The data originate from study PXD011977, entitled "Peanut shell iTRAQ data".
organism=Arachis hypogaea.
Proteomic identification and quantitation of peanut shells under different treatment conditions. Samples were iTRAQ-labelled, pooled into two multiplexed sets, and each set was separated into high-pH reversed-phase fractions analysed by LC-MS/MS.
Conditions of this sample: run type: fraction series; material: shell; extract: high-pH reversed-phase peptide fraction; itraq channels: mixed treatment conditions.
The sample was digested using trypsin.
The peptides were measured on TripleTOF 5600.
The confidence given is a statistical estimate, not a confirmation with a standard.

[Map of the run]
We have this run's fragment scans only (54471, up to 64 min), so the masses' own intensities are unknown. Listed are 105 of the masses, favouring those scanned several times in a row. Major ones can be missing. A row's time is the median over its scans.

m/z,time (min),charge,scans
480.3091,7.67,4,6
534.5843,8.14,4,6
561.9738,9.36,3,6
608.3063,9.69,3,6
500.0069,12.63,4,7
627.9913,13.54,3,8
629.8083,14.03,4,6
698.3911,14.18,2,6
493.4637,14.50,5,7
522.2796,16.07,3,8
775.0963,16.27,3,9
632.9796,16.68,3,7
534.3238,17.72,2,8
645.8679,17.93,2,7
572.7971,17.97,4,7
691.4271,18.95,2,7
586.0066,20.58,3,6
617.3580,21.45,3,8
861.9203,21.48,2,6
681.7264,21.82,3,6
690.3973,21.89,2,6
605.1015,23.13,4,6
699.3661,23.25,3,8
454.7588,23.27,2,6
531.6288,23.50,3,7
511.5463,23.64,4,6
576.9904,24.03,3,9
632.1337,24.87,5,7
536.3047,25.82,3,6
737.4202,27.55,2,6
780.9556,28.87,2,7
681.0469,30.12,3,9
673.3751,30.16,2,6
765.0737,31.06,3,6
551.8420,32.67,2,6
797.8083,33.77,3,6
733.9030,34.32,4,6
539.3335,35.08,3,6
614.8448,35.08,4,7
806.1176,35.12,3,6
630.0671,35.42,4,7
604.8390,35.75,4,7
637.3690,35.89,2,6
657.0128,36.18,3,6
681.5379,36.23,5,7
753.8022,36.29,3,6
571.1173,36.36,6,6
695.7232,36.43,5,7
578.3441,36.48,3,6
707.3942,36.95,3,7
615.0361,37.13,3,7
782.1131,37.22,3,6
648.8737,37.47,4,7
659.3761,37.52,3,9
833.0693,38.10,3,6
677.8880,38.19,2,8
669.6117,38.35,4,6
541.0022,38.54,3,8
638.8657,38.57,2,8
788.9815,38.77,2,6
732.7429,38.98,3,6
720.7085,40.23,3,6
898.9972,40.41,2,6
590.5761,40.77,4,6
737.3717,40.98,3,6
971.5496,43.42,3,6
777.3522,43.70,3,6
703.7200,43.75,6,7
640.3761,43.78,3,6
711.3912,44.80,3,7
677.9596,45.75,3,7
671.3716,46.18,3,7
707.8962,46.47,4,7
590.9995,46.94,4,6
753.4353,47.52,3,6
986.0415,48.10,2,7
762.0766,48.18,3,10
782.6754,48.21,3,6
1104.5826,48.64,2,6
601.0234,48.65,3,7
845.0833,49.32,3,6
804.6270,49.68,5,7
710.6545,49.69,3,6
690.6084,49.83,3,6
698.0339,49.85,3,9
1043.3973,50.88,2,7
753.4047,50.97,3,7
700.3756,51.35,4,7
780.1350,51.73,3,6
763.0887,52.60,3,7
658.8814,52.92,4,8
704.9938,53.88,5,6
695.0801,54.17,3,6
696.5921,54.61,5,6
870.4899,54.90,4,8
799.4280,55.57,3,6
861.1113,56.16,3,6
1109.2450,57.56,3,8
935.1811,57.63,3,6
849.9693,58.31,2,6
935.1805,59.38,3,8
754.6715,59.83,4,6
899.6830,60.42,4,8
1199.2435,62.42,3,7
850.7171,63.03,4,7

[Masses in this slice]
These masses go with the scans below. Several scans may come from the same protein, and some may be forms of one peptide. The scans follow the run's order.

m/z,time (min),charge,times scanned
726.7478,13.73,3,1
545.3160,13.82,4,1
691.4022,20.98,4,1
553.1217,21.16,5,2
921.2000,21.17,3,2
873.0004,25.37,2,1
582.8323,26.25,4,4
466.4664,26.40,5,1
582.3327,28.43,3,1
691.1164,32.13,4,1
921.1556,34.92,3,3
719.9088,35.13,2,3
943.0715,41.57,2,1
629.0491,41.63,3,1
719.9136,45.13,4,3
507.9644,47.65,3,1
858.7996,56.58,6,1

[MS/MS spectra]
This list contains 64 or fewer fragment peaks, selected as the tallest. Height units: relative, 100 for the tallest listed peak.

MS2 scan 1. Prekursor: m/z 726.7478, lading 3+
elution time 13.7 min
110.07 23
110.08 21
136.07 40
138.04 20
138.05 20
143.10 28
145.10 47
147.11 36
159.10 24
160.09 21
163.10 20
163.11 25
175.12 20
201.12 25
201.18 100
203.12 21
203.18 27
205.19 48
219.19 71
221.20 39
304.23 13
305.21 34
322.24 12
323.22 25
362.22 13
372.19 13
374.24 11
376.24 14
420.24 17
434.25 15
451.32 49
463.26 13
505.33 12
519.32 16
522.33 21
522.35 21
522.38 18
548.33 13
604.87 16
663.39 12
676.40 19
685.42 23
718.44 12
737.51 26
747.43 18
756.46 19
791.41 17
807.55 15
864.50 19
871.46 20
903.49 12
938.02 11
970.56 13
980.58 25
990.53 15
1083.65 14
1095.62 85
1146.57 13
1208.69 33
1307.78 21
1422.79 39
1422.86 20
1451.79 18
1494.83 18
Possible sequences:
1) (itraq8)-K(itraq8)AGDDLVDAYAK(itraq8) | fairly high
Protein: Serine protease (Ahy_B05g079241, A0A444Z9A2)
Annotated peaks:
136.07  Y immonium
305.21  cleaved tag
451.32  y1
505.33  y2-NH3
522.35  y2
685.42  y3
737.51  b1
747.43  b9++
756.46  y4
970.56  y6
1083.65  y7
1095.62  b5
1208.69  b6
1307.78  b7
1422.79  b8

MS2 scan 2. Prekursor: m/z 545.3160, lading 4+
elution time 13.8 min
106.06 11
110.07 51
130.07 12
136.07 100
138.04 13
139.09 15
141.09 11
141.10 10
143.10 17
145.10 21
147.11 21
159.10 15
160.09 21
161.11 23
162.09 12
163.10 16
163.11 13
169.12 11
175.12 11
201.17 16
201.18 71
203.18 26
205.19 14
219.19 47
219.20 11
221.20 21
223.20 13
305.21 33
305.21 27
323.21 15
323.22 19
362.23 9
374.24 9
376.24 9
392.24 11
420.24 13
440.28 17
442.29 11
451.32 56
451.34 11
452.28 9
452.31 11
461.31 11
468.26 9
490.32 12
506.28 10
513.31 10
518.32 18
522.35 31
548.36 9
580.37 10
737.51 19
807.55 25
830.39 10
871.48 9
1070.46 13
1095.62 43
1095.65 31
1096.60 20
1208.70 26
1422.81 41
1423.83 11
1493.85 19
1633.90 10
The same neutral mass as scan 1, in a different charge state and at about the same time. Shared peaks include that scan's b1, b5, b6, b8, y1 and y2.
Possible sequences:
1) (itraq8)-K(itraq8)AGDDLVDAYAK(itraq8) | high
Protein: Serine protease (Ahy_B05g079241, A0A444Z9A2)
Annotated peaks:
136.07  Y immonium
451.32  y1
522.35  y2
737.51  b1
871.48  y5
1095.62  b5
1208.70  b6
1422.81  b8
1493.85  b9

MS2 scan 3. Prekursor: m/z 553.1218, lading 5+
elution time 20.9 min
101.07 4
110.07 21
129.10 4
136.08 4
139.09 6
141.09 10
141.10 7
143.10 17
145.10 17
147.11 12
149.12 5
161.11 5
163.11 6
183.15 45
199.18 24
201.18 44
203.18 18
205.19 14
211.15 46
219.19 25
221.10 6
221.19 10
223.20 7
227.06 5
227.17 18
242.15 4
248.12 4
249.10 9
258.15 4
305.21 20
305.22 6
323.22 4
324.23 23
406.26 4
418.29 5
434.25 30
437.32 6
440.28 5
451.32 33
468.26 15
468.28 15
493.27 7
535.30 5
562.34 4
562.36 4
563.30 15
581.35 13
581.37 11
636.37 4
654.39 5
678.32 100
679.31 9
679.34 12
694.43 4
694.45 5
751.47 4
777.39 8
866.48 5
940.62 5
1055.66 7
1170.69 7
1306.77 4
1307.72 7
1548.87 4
Possible sequences:
1) (itraq8)-EEDVPLIIIQHN(deam)DGK(itraq8)K(itraq8) | fairly high
Protein: Protein disulfide-isomerase (Ahy_A07g033739, A0A445C9Y8)
Annotated peaks:
101.07  Q immonium
110.07  H immonium
324.23  internal PLI
406.26  a1
434.25  b1
451.32  y1
535.30  a2
563.30  b2
654.39  y6++
678.32  b3
777.39  b4
940.62  y3
1055.66  y4
1170.69  y5
1307.72  y6
1548.87  y8

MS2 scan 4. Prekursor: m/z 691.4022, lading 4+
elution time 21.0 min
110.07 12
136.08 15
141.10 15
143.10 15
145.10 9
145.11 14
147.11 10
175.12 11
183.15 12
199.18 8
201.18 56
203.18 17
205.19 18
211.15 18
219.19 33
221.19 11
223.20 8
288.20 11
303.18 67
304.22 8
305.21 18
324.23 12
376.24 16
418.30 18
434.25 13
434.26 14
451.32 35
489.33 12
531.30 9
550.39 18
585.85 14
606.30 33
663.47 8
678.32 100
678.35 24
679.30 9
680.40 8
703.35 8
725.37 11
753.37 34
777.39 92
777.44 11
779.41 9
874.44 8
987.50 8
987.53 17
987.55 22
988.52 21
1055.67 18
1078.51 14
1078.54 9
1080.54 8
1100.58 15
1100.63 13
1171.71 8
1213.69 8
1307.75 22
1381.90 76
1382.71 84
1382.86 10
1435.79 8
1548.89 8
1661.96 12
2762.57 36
Possible sequences:
1) (itraq8)-EEDVPLIIIQHN(deam)DGK(itraq8)K(itraq8) picked at isotope +1 | fairly high
Protein: Protein disulfide-isomerase (Ahy_A07g033739, A0A445C9Y8)
Annotated peaks:
110.07  H immonium
324.23  internal PLI
434.26  b1
451.32  y1
585.85  y5++
678.32  b3
777.39  b4
874.44  b5
987.53  b6
1055.67  y4
1100.63  b7
1213.69  b8
1307.75  y6
1435.79  y7
1548.89  y8
1661.96  y9

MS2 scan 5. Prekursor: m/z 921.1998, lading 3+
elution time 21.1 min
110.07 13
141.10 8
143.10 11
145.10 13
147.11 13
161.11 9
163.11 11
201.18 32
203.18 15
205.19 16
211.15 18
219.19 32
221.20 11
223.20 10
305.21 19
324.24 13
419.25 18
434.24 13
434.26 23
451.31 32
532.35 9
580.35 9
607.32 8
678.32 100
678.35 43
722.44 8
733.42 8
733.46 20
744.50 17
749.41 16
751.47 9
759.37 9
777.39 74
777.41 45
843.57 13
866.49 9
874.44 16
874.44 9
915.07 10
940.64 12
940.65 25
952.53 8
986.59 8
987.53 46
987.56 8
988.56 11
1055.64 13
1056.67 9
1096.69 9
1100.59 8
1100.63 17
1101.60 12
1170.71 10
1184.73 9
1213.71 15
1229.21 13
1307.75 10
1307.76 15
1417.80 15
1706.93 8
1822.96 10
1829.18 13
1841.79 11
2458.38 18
The same neutral mass as scan 3, at another charge and at about the same time. Shared peaks include scan 3's b1, b3, b4, y1, y3, y5 and y6.
Possible sequences:
1) (itraq8)-EEDVPLIIIQHN(deam)DGK(itraq8)K(itraq8) | fairly high
Protein: Protein disulfide-isomerase (Ahy_A07g033739, A0A445C9Y8)
Annotated peaks:
110.07  H immonium
434.26  b1
451.31  y1
678.32  b3
759.37  b4-H2O
777.39  b4
874.44  b5
940.64  y3
987.53  b6
1100.63  b7
1170.71  y5
1213.71  b8
1307.75  y6
1417.80  y7-H2O
1706.93  b12

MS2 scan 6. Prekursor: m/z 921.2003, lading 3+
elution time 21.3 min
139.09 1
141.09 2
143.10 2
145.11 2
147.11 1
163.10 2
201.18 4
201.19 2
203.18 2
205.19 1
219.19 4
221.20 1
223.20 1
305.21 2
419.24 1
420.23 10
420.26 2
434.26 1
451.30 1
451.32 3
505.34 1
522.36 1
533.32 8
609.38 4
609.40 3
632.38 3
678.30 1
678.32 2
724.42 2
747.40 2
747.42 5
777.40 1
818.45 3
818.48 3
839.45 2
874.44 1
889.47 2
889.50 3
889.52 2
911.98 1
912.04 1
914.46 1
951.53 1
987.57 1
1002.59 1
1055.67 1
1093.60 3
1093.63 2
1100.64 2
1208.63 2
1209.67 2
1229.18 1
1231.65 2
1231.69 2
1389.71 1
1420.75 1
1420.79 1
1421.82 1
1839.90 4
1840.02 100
Possible sequences:
1) (itraq8)-EEDVPLIIIQHN(deam)DGK(itraq8)K(itraq8) | low
2) (itraq8)-EEDVPLIIIQHNDGK(itraq8)K(itraq8) picked at isotope +1 | very low
3) (itraq8)-EEDVPLIIIQ(deam)HNDGK(itraq8)K(itraq8) | very low
Protein: Protein disulfide-isomerase (Ahy_A07g033739, A0A445C9Y8), if the peptide is right
Annotated peaks for the leading candidate:
434.26  b1
451.32  y1
678.32  b3
777.40  b4
874.44  b5
1055.67  y4

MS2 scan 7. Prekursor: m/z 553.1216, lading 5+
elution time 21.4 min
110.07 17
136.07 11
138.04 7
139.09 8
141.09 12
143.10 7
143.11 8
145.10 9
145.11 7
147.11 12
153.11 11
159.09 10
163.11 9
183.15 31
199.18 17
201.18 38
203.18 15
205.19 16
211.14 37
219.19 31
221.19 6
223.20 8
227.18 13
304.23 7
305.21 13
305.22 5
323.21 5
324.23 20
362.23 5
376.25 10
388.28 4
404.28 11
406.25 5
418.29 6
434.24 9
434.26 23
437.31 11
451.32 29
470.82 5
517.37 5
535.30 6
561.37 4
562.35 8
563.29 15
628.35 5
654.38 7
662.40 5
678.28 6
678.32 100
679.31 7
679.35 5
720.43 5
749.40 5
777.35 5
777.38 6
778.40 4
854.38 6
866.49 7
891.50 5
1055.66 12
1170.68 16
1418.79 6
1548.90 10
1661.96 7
Same precursor as scan 3 and at about the same time. The peaks in common include scan 3's b2, b3, b4, y1, y4, y5, y6++ and y8.
Possible sequences:
1) (itraq8)-EEDVPLIIIQHN(deam)DGK(itraq8)K(itraq8) | high
Protein: Protein disulfide-isomerase (Ahy_A07g033739, A0A445C9Y8)
Annotated peaks:
110.07  H immonium
305.21  cleaved tag
406.25  a1
434.26  b1
451.32  y1
470.82  y3++
535.30  a2
563.29  b2
654.38  y6++
662.40  y12+++
678.32  b3
749.40  a4
777.38  b4
1055.66  y4
1170.68  y5
1418.79  y7-NH3
1548.90  y8
1661.96  y9

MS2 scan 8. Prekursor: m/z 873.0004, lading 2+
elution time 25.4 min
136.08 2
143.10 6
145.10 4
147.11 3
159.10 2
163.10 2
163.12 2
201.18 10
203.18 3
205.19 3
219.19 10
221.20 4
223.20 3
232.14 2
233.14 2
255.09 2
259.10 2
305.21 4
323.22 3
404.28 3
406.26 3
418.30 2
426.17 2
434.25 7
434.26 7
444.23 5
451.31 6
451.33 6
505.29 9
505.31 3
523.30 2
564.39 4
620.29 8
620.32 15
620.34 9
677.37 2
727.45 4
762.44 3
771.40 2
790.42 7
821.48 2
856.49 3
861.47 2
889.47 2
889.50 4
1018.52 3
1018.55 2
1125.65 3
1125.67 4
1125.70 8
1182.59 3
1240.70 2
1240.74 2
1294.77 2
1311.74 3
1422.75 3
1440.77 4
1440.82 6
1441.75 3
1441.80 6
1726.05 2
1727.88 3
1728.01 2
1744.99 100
Possible sequences:
1) (itraq8)-EADGIVEYLK(itraq8) | high
Protein: Protein disulfide-isomerase (Ahy_A07g033739, A0A445C9Y8)
Annotated peaks:
136.08  Y immonium
406.26  a1
434.26  b1
505.29  b2
564.39  y2
620.32  b3
790.42  b5
889.50  b6
1018.55  b7
1125.67  y7
1240.70  y8
1311.74  y9
1744.99  parent

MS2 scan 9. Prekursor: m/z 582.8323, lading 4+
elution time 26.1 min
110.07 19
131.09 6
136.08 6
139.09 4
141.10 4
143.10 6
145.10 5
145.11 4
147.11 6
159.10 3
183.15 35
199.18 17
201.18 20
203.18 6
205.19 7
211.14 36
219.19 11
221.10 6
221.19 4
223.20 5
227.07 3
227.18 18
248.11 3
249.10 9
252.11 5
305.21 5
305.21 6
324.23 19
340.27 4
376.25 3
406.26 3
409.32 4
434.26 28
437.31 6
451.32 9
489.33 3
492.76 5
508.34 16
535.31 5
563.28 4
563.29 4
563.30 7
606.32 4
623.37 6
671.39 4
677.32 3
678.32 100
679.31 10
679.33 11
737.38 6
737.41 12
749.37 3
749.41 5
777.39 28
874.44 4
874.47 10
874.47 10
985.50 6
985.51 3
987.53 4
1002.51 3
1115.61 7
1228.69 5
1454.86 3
Compared with scan 7, this peptide measures about 433.27 Da lighter. Shared peaks include that scan's b1, b2, b3, b4 and y1. Moved by the same mass: that scan's y5 to 737.41 (y4 here), y8 to 1115.61 (y7 here), y9 to 1228.69 (y8 here).
Possible sequences:
1) (itraq8)-EEDVPLIIIQHNDGK(itraq8) | high
Protein: Protein disulfide-isomerase (Ahy_A07g033739, A0A445C9Y8)
Annotated peaks:
110.07  H immonium
183.15  internal PL-CO
199.18  internal LI-CO
211.14  internal PL
227.18  internal LI
252.11  internal HN
305.21  cleaved tag
324.23  internal PLI
406.26  a1
434.26  b1
437.31  internal PLII
451.32  y1
492.76  y6-H2O++
508.34  y2
535.31  a2
563.29  b2
623.37  y3
671.39  y9++
678.32  b3
737.41  y4
777.39  b4
874.44  b5
874.47  y5
985.50  y6-NH3
987.53  b6
1002.51  y6
1115.61  y7
1228.69  y8
1454.86  b10

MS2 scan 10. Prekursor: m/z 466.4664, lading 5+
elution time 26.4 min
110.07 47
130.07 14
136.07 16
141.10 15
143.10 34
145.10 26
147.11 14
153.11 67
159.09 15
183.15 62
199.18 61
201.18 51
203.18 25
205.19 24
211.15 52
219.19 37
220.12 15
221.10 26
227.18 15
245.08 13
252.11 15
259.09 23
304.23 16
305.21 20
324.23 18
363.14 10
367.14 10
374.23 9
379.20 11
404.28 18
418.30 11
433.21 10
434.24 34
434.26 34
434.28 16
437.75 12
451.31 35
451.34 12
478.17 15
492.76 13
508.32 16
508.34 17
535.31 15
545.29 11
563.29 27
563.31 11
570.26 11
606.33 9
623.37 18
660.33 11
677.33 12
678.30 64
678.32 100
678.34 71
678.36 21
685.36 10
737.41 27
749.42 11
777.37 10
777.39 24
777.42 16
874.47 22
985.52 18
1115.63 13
The same neutral mass as scan 9, in a different charge state and at about the same time. The peaks in common include that scan's b3, b4, y1, y2, y3, y4, y5 and y7.
Possible sequences:
1) (itraq8)-EEDVPLIIIQHNDGK(itraq8) | high
Protein: Protein disulfide-isomerase (Ahy_A07g033739, A0A445C9Y8)
Annotated peaks:
110.07  H immonium
305.21  cleaved tag
367.14  internal HND
434.26  b1
451.31  y1
492.76  y6-H2O++
508.34  y2
535.31  a2
545.29  b2-H2O
563.29  b2
606.33  y3-NH3
623.37  y3
678.32  b3
737.41  y4
777.39  b4
874.47  y5
985.52  y6-NH3
1115.63  y7

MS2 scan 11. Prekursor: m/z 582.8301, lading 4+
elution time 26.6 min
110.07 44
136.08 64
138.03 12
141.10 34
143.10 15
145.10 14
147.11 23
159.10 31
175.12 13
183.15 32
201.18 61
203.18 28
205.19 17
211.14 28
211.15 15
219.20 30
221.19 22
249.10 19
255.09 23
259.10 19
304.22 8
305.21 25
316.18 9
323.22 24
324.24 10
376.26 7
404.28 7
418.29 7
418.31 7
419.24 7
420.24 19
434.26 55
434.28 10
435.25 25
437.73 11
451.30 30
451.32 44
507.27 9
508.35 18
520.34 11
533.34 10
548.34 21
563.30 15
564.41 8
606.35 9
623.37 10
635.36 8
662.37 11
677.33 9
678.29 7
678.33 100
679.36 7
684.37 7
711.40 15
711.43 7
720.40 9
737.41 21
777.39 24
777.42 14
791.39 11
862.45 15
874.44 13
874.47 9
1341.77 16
Same neutral mass as scan 10, in a different charge state and at about the same time. Shared peaks include that scan's b2, b3, b4, y1, y2, y3, y4 and y5.
Possible sequences:
1) (itraq8)-EEDVPLIIIQHNDGK(itraq8) | high
Protein: Protein disulfide-isomerase (Ahy_A07g033739, A0A445C9Y8)
Annotated peaks:
110.07  H immonium
305.21  cleaved tag
434.26  b1
437.73  y5++
451.32  y1
508.35  y2
563.30  b2
606.35  y3-NH3
623.37  y3
678.33  b3
737.41  y4
777.39  b4
874.44  b5
874.47  y5
1341.77  y9

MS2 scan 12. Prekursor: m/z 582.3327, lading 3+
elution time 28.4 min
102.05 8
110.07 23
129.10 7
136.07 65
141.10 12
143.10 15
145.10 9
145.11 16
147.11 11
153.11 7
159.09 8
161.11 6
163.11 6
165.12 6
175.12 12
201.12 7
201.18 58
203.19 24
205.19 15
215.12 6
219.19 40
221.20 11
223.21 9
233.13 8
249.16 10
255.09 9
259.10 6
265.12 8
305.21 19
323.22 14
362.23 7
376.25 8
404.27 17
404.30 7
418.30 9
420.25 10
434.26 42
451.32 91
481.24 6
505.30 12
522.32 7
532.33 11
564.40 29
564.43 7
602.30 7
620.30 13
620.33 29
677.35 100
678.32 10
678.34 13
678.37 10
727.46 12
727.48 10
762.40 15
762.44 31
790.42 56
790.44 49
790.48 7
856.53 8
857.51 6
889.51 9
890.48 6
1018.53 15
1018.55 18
Same neutral mass as scan 8, at another charge, but 3 min later. Shared peaks include scan 8's b1, b2, b3, b5, b6, b7 and y2.
Possible sequences:
1) (itraq8)-EADGIVEYLK(itraq8) | high
Protein: Protein disulfide-isomerase (Ahy_A07g033739, A0A445C9Y8)
Annotated peaks:
102.05  E immonium
136.07  Y immonium
420.25  y4-NH3++
434.26  b1
451.32  y1
505.30  b2
564.40  y2
602.30  b3-H2O
620.33  b3
677.35  b4
727.46  y3
790.42  b5
889.51  b6
1018.53  b7

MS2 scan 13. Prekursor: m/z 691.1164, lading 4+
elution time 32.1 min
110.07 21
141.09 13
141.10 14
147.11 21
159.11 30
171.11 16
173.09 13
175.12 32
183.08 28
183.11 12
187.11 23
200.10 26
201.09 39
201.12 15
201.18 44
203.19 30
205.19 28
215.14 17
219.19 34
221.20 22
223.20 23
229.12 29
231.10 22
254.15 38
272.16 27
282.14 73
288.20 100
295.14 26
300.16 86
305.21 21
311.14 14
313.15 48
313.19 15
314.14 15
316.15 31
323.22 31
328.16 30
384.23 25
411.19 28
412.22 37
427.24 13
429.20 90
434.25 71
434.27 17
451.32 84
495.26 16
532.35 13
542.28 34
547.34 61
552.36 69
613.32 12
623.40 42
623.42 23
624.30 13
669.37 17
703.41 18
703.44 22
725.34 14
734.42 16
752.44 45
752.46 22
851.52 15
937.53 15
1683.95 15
Possible sequences:
1) (ac)-ASVEIAQQVPTNVTETEAVEATK(itraq8) | fairly high
Protein: Uncharacterized protein (Ahy_A01g000719, A0A445EL02)
Annotated peaks:
173.09  a2
183.08  b2-H2O
201.09  b2
272.16  a3
282.14  b3-H2O
300.16  b3
305.21  cleaved tag
316.15  internal SVE
328.16  internal AQQ
411.19  b4-H2O
412.22  internal VPTN
429.20  b4
451.32  y1
542.28  b5
552.36  y2
613.32  b6
623.40  y3
752.44  y4
851.52  y5

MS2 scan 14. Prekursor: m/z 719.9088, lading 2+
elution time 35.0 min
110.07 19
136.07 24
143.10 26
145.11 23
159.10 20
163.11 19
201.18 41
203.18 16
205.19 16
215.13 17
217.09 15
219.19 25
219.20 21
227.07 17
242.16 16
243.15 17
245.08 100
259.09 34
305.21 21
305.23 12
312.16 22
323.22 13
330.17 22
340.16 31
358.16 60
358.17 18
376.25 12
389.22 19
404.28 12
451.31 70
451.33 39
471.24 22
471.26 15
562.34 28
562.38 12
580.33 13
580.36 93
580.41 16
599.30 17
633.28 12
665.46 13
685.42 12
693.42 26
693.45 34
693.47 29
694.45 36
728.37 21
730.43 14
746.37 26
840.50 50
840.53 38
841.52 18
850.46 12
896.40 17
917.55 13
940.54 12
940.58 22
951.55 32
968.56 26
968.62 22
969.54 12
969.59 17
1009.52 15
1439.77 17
Possible sequences:
1) EDIIQFIEK(itraq8) | high
Protein: Protein disulfide-isomerase (Ahy_A07g033739, A0A445C9Y8)
Annotated peaks:
227.07  b2-H2O
245.08  b2
340.16  b3-H2O
358.16  b3
389.22  internal IQF
451.31  y1
471.24  b4
562.34  y2-H2O
580.36  y2
599.30  b5
693.45  y3
728.37  b6-H2O
746.37  b6
840.50  y4
951.55  y5-NH3
968.56  y5

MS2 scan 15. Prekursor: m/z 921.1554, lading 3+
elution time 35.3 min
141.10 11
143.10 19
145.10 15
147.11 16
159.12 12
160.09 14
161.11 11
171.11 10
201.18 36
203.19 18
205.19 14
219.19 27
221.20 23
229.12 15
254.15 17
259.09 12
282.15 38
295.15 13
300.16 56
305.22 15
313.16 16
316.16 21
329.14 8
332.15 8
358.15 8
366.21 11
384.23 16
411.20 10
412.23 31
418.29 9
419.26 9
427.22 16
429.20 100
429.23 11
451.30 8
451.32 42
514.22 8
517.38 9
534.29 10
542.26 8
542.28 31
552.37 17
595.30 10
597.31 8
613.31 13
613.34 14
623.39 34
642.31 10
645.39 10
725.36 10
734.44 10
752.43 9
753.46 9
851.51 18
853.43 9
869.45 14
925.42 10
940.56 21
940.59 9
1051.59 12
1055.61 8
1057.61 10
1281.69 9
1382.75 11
The same neutral mass as scan 13, in a different charge state, but 3 min later. Recurring here: scan 13's b3, b4, b5, b6, y1, y2, y4 and y5.
Possible sequences:
1) (ac)-ASVEIAQQVPTNVTETEAVEATK(itraq8) | high
Protein: Uncharacterized protein (Ahy_A01g000719, A0A445EL02)
Annotated peaks:
282.15  b3-H2O
300.16  b3
305.22  cleaved tag
332.15  internal TET
411.20  b4-H2O
429.20  b4
451.32  y1
542.28  b5
552.37  y2
595.30  b6-H2O
613.31  b6
642.31  internal PTNVTE
734.44  y4-H2O
752.43  y4
851.51  y5
869.45  b8
1051.59  y7
1281.69  y9
1382.75  y10

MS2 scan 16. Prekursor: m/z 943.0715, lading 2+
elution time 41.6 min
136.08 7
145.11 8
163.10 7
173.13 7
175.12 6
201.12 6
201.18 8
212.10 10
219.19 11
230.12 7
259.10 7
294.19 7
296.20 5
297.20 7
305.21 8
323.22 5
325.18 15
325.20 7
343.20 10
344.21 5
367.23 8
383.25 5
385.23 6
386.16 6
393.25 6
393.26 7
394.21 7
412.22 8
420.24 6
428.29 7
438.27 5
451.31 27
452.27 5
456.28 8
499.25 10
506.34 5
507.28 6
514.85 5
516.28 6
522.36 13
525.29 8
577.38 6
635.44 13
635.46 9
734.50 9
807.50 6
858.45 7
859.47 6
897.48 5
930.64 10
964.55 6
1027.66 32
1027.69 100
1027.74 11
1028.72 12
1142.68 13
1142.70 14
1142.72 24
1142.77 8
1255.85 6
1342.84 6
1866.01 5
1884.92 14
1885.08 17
Possible sequences:
1) AASILSSLDPPVVLAK(itraq8) | high
Protein: Protein disulfide-isomerase (Ahy_A07g033739, A0A445C9Y8)
Annotated peaks:
212.10  b3-H2O
230.12  b3
296.20  internal PVV
305.21  cleaved tag
325.18  b4-H2O
343.20  b4
393.25  internal PPVV
438.27  b5-H2O
451.31  y1
456.28  b5
506.34  internal PPVVL
522.36  y2
525.29  b6-H2O
635.44  y3
734.50  y4
858.45  b9
930.64  y6
1027.69  y7
1142.70  y8
1342.84  y10

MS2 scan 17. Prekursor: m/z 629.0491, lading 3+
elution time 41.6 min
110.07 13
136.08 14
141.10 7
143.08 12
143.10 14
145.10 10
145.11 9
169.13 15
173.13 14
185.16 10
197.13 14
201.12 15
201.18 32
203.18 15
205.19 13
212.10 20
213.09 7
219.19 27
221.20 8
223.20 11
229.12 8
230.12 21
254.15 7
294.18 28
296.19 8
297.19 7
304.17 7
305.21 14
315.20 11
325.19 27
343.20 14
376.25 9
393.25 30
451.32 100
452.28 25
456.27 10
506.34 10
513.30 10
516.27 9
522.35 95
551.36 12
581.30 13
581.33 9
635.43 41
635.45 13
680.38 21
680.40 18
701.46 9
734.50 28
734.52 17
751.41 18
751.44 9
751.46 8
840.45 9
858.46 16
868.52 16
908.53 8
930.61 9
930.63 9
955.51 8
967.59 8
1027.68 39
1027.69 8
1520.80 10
Same neutral mass as scan 16, in a different charge state and at about the same time. Shared peaks include scan 16's b4, b9, y1, y2, y3, y4, y6 and y7.
Possible sequences:
1) AASILSSLDPPVVLAK(itraq8) | high
Protein: Protein disulfide-isomerase (Ahy_A07g033739, A0A445C9Y8)
Annotated peaks:
143.08  b2
169.13  internal PV-CO
173.13  internal SI-CO
197.13  internal PV
201.12  internal SI
212.10  b3-H2O
213.09  internal DP
230.12  b3
294.18  internal PPV
296.19  internal PVV
305.21  cleaved tag
315.20  a4
325.19  b4-H2O
343.20  b4
393.25  internal PPVV
451.32  y1
522.35  y2
635.43  y3
734.50  y4
840.45  b9-H2O
858.46  b9
930.63  y6
955.51  b10
1027.68  y7

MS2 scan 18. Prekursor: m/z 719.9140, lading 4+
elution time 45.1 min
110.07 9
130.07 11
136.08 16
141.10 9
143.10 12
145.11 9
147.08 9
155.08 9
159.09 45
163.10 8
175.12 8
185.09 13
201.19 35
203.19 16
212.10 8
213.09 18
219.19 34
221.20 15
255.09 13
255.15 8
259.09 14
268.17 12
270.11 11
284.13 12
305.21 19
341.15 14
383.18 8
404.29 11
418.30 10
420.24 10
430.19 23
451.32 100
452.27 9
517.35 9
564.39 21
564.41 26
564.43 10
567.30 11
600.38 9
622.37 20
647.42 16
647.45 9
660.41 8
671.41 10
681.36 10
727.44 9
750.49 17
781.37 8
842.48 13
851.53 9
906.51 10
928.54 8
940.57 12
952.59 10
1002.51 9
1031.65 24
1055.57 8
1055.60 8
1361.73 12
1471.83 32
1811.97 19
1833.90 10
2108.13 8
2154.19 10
Possible sequences:
1) (itraq8)-FFK(itraq8)PN(deam)VEPDQLTTWLK(itraq8) | fairly high
Protein: Protein disulfide-isomerase (Ahy_A07g033739, A0A445C9Y8)
Annotated peaks:
159.09  W immonium
305.21  cleaved tag
341.15  internal PDQ
451.32  y1
564.41  y2
622.37  b5++
750.49  y3
842.48  b9++
851.53  y4
952.59  y5
1031.65  b3
1055.57  b13-NH3++
1471.83  b7
1811.97  b10

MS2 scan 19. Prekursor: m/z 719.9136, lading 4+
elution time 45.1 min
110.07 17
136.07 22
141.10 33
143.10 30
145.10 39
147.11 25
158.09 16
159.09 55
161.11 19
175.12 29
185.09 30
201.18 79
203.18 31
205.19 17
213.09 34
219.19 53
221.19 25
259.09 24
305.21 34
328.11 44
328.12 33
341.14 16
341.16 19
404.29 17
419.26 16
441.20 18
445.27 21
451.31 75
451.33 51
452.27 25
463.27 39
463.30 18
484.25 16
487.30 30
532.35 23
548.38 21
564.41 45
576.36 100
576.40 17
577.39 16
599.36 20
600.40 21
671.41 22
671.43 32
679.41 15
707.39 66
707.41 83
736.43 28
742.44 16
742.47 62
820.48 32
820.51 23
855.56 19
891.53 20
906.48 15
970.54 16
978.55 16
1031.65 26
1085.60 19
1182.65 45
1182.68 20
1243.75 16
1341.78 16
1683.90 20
Same precursor as scan 18 and at about the same time. Shared peaks include that scan's b3, y1 and y2.
Possible sequences:
1) (itraq8)-FFK(itraq8)PN(deam)VEPDQLTTWLK(itraq8) | medium
2) (itraq8)-FFK(itraq8)PNVEPDQ(deam)LTTWLK(itraq8) | very low
Protein: Protein disulfide-isomerase (Ahy_A07g033739, A0A445C9Y8), if the peptide is right
Annotated peaks for the leading candidate:
159.09  W immonium
305.21  cleaved tag
451.31  y1
452.27  b1
564.41  y2
599.36  b2
736.43  b7++
906.48  b10++
1031.65  b3
1243.75  b5
1683.90  b9

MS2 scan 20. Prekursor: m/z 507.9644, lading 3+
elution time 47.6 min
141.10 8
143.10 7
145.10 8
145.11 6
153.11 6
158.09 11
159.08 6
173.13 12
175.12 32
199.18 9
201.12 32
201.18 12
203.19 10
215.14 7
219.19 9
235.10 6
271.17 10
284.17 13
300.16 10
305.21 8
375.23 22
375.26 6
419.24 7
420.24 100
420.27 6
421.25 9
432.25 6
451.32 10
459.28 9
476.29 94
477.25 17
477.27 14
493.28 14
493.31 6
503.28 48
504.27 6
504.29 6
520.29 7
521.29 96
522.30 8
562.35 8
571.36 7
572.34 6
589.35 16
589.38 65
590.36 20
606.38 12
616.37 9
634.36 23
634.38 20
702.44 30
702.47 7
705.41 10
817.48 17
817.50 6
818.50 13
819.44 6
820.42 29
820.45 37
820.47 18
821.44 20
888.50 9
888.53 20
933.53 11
Possible sequences:
1) (itraq8)-DTIADIITSIR | high
Protein: Large ribosomal subunit protein uL14c (Ahy_B05g077921, A0A444Z5W7)
Annotated peaks:
158.09  y1-NH3
175.12  y1
201.12  internal SI
271.17  y2-NH3
305.21  cleaved tag
375.23  y3
420.24  b1
476.29  y4
503.28  b2-H2O
521.29  b2
571.36  y5-H2O
572.34  y5-NH3
589.38  y5
606.38  a3
634.38  b3
702.44  y6
705.41  b4
817.48  y7
820.45  b5
888.53  y8
933.53  b6

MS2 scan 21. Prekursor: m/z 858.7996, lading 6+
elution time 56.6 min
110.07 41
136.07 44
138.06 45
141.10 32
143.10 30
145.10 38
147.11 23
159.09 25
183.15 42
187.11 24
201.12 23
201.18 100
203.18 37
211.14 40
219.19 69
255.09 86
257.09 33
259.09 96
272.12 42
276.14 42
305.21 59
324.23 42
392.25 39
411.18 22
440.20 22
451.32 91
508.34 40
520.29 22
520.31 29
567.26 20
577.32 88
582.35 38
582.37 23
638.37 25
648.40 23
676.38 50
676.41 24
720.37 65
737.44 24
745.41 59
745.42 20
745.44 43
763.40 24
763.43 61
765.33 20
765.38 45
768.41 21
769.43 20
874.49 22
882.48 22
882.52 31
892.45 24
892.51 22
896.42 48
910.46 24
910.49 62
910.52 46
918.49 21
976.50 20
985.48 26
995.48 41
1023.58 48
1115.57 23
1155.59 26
Possible sequences:
1) (itraq8)-SQGVSFLVGDVEASQGAFQYFGLK(itraq8)EEDVPLIIIQHNDGK(itraq8) | low
Protein: Protein disulfide-isomerase (Ahy_A07g033739, A0A445C9Y8), if the peptide is right
Annotated peaks:
110.07  H immonium
136.07  Y immonium
272.12  internal VGD
276.14  internal GAF
305.21  cleaved tag
324.23  internal PLI
392.25  b1
451.32  y1
508.34  y2
520.31  b2
577.32  b3
648.40  a4
676.38  b4
720.37  y4-NH3
745.41  b5-H2O
763.43  b5
874.49  y13-H2O++
910.49  b6
1023.58  b7

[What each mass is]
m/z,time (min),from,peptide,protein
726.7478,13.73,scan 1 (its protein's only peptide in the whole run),(itraq8)-K(itraq8)AGDDLVDAYAK(itraq8),Serine protease (A0A444Z9A2) (rests on one peptide)
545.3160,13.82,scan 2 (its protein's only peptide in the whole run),(itraq8)-K(itraq8)AGDDLVDAYAK(itraq8),Serine protease (A0A444Z9A2) (rests on one peptide)
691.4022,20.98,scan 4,(itraq8)-EEDVPLIIIQHN(deam)DGK(itraq8)K(itraq8) picked at isotope +1,Protein disulfide-isomerase (A0A445C9Y8)
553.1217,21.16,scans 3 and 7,(itraq8)-EEDVPLIIIQHN(deam)DGK(itraq8)K(itraq8),Protein disulfide-isomerase (A0A445C9Y8)
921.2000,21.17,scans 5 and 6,(itraq8)-EEDVPLIIIQHN(deam)DGK(itraq8)K(itraq8),Protein disulfide-isomerase (A0A445C9Y8)
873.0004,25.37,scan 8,(itraq8)-EADGIVEYLK(itraq8),Protein disulfide-isomerase (A0A445C9Y8)
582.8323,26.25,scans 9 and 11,(itraq8)-EEDVPLIIIQHNDGK(itraq8),Protein disulfide-isomerase (A0A445C9Y8)
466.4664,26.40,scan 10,(itraq8)-EEDVPLIIIQHNDGK(itraq8),Protein disulfide-isomerase (A0A445C9Y8)
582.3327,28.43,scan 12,(itraq8)-EADGIVEYLK(itraq8),Protein disulfide-isomerase (A0A445C9Y8)
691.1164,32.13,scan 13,(ac)-ASVEIAQQVPTNVTETEAVEATK(itraq8),Uncharacterized protein (A0A445EL02)
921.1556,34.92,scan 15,(ac)-ASVEIAQQVPTNVTETEAVEATK(itraq8),Uncharacterized protein (A0A445EL02)
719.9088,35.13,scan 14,EDIIQFIEK(itraq8),Protein disulfide-isomerase (A0A445C9Y8)
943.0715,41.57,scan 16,AASILSSLDPPVVLAK(itraq8),Protein disulfide-isomerase (A0A445C9Y8)
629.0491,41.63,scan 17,AASILSSLDPPVVLAK(itraq8),Protein disulfide-isomerase (A0A445C9Y8)
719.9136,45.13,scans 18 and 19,(itraq8)-FFK(itraq8)PN(deam)VEPDQLTTWLK(itraq8),Protein disulfide-isomerase (A0A445C9Y8)
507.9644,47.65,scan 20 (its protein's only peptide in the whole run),(itraq8)-DTIADIITSIR,Large ribosomal subunit protein uL14c (A0A444Z5W7) (rests on one peptide)
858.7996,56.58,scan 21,(itraq8)-SQGVSFLVGDVEASQGAFQYFGLK(itraq8)EEDVPLIIIQHNDGK(itraq8) (uncertain),"Protein disulfide-isomerase (A0A445C9Y8), if the peptide is right"

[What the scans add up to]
- Scans 3, 4, 5, 7, 8, 9, 10, 11, 12, 14, 16, 17 and 18: 6 peptides of Protein disulfide-isomerase (Ahy_A07g033739, A0A445C9Y8). These scans cover residues 76-91, 132-141, 325-356 and 475-483 of its 509 residues. Scans 6, 19 and 21 may belong here too.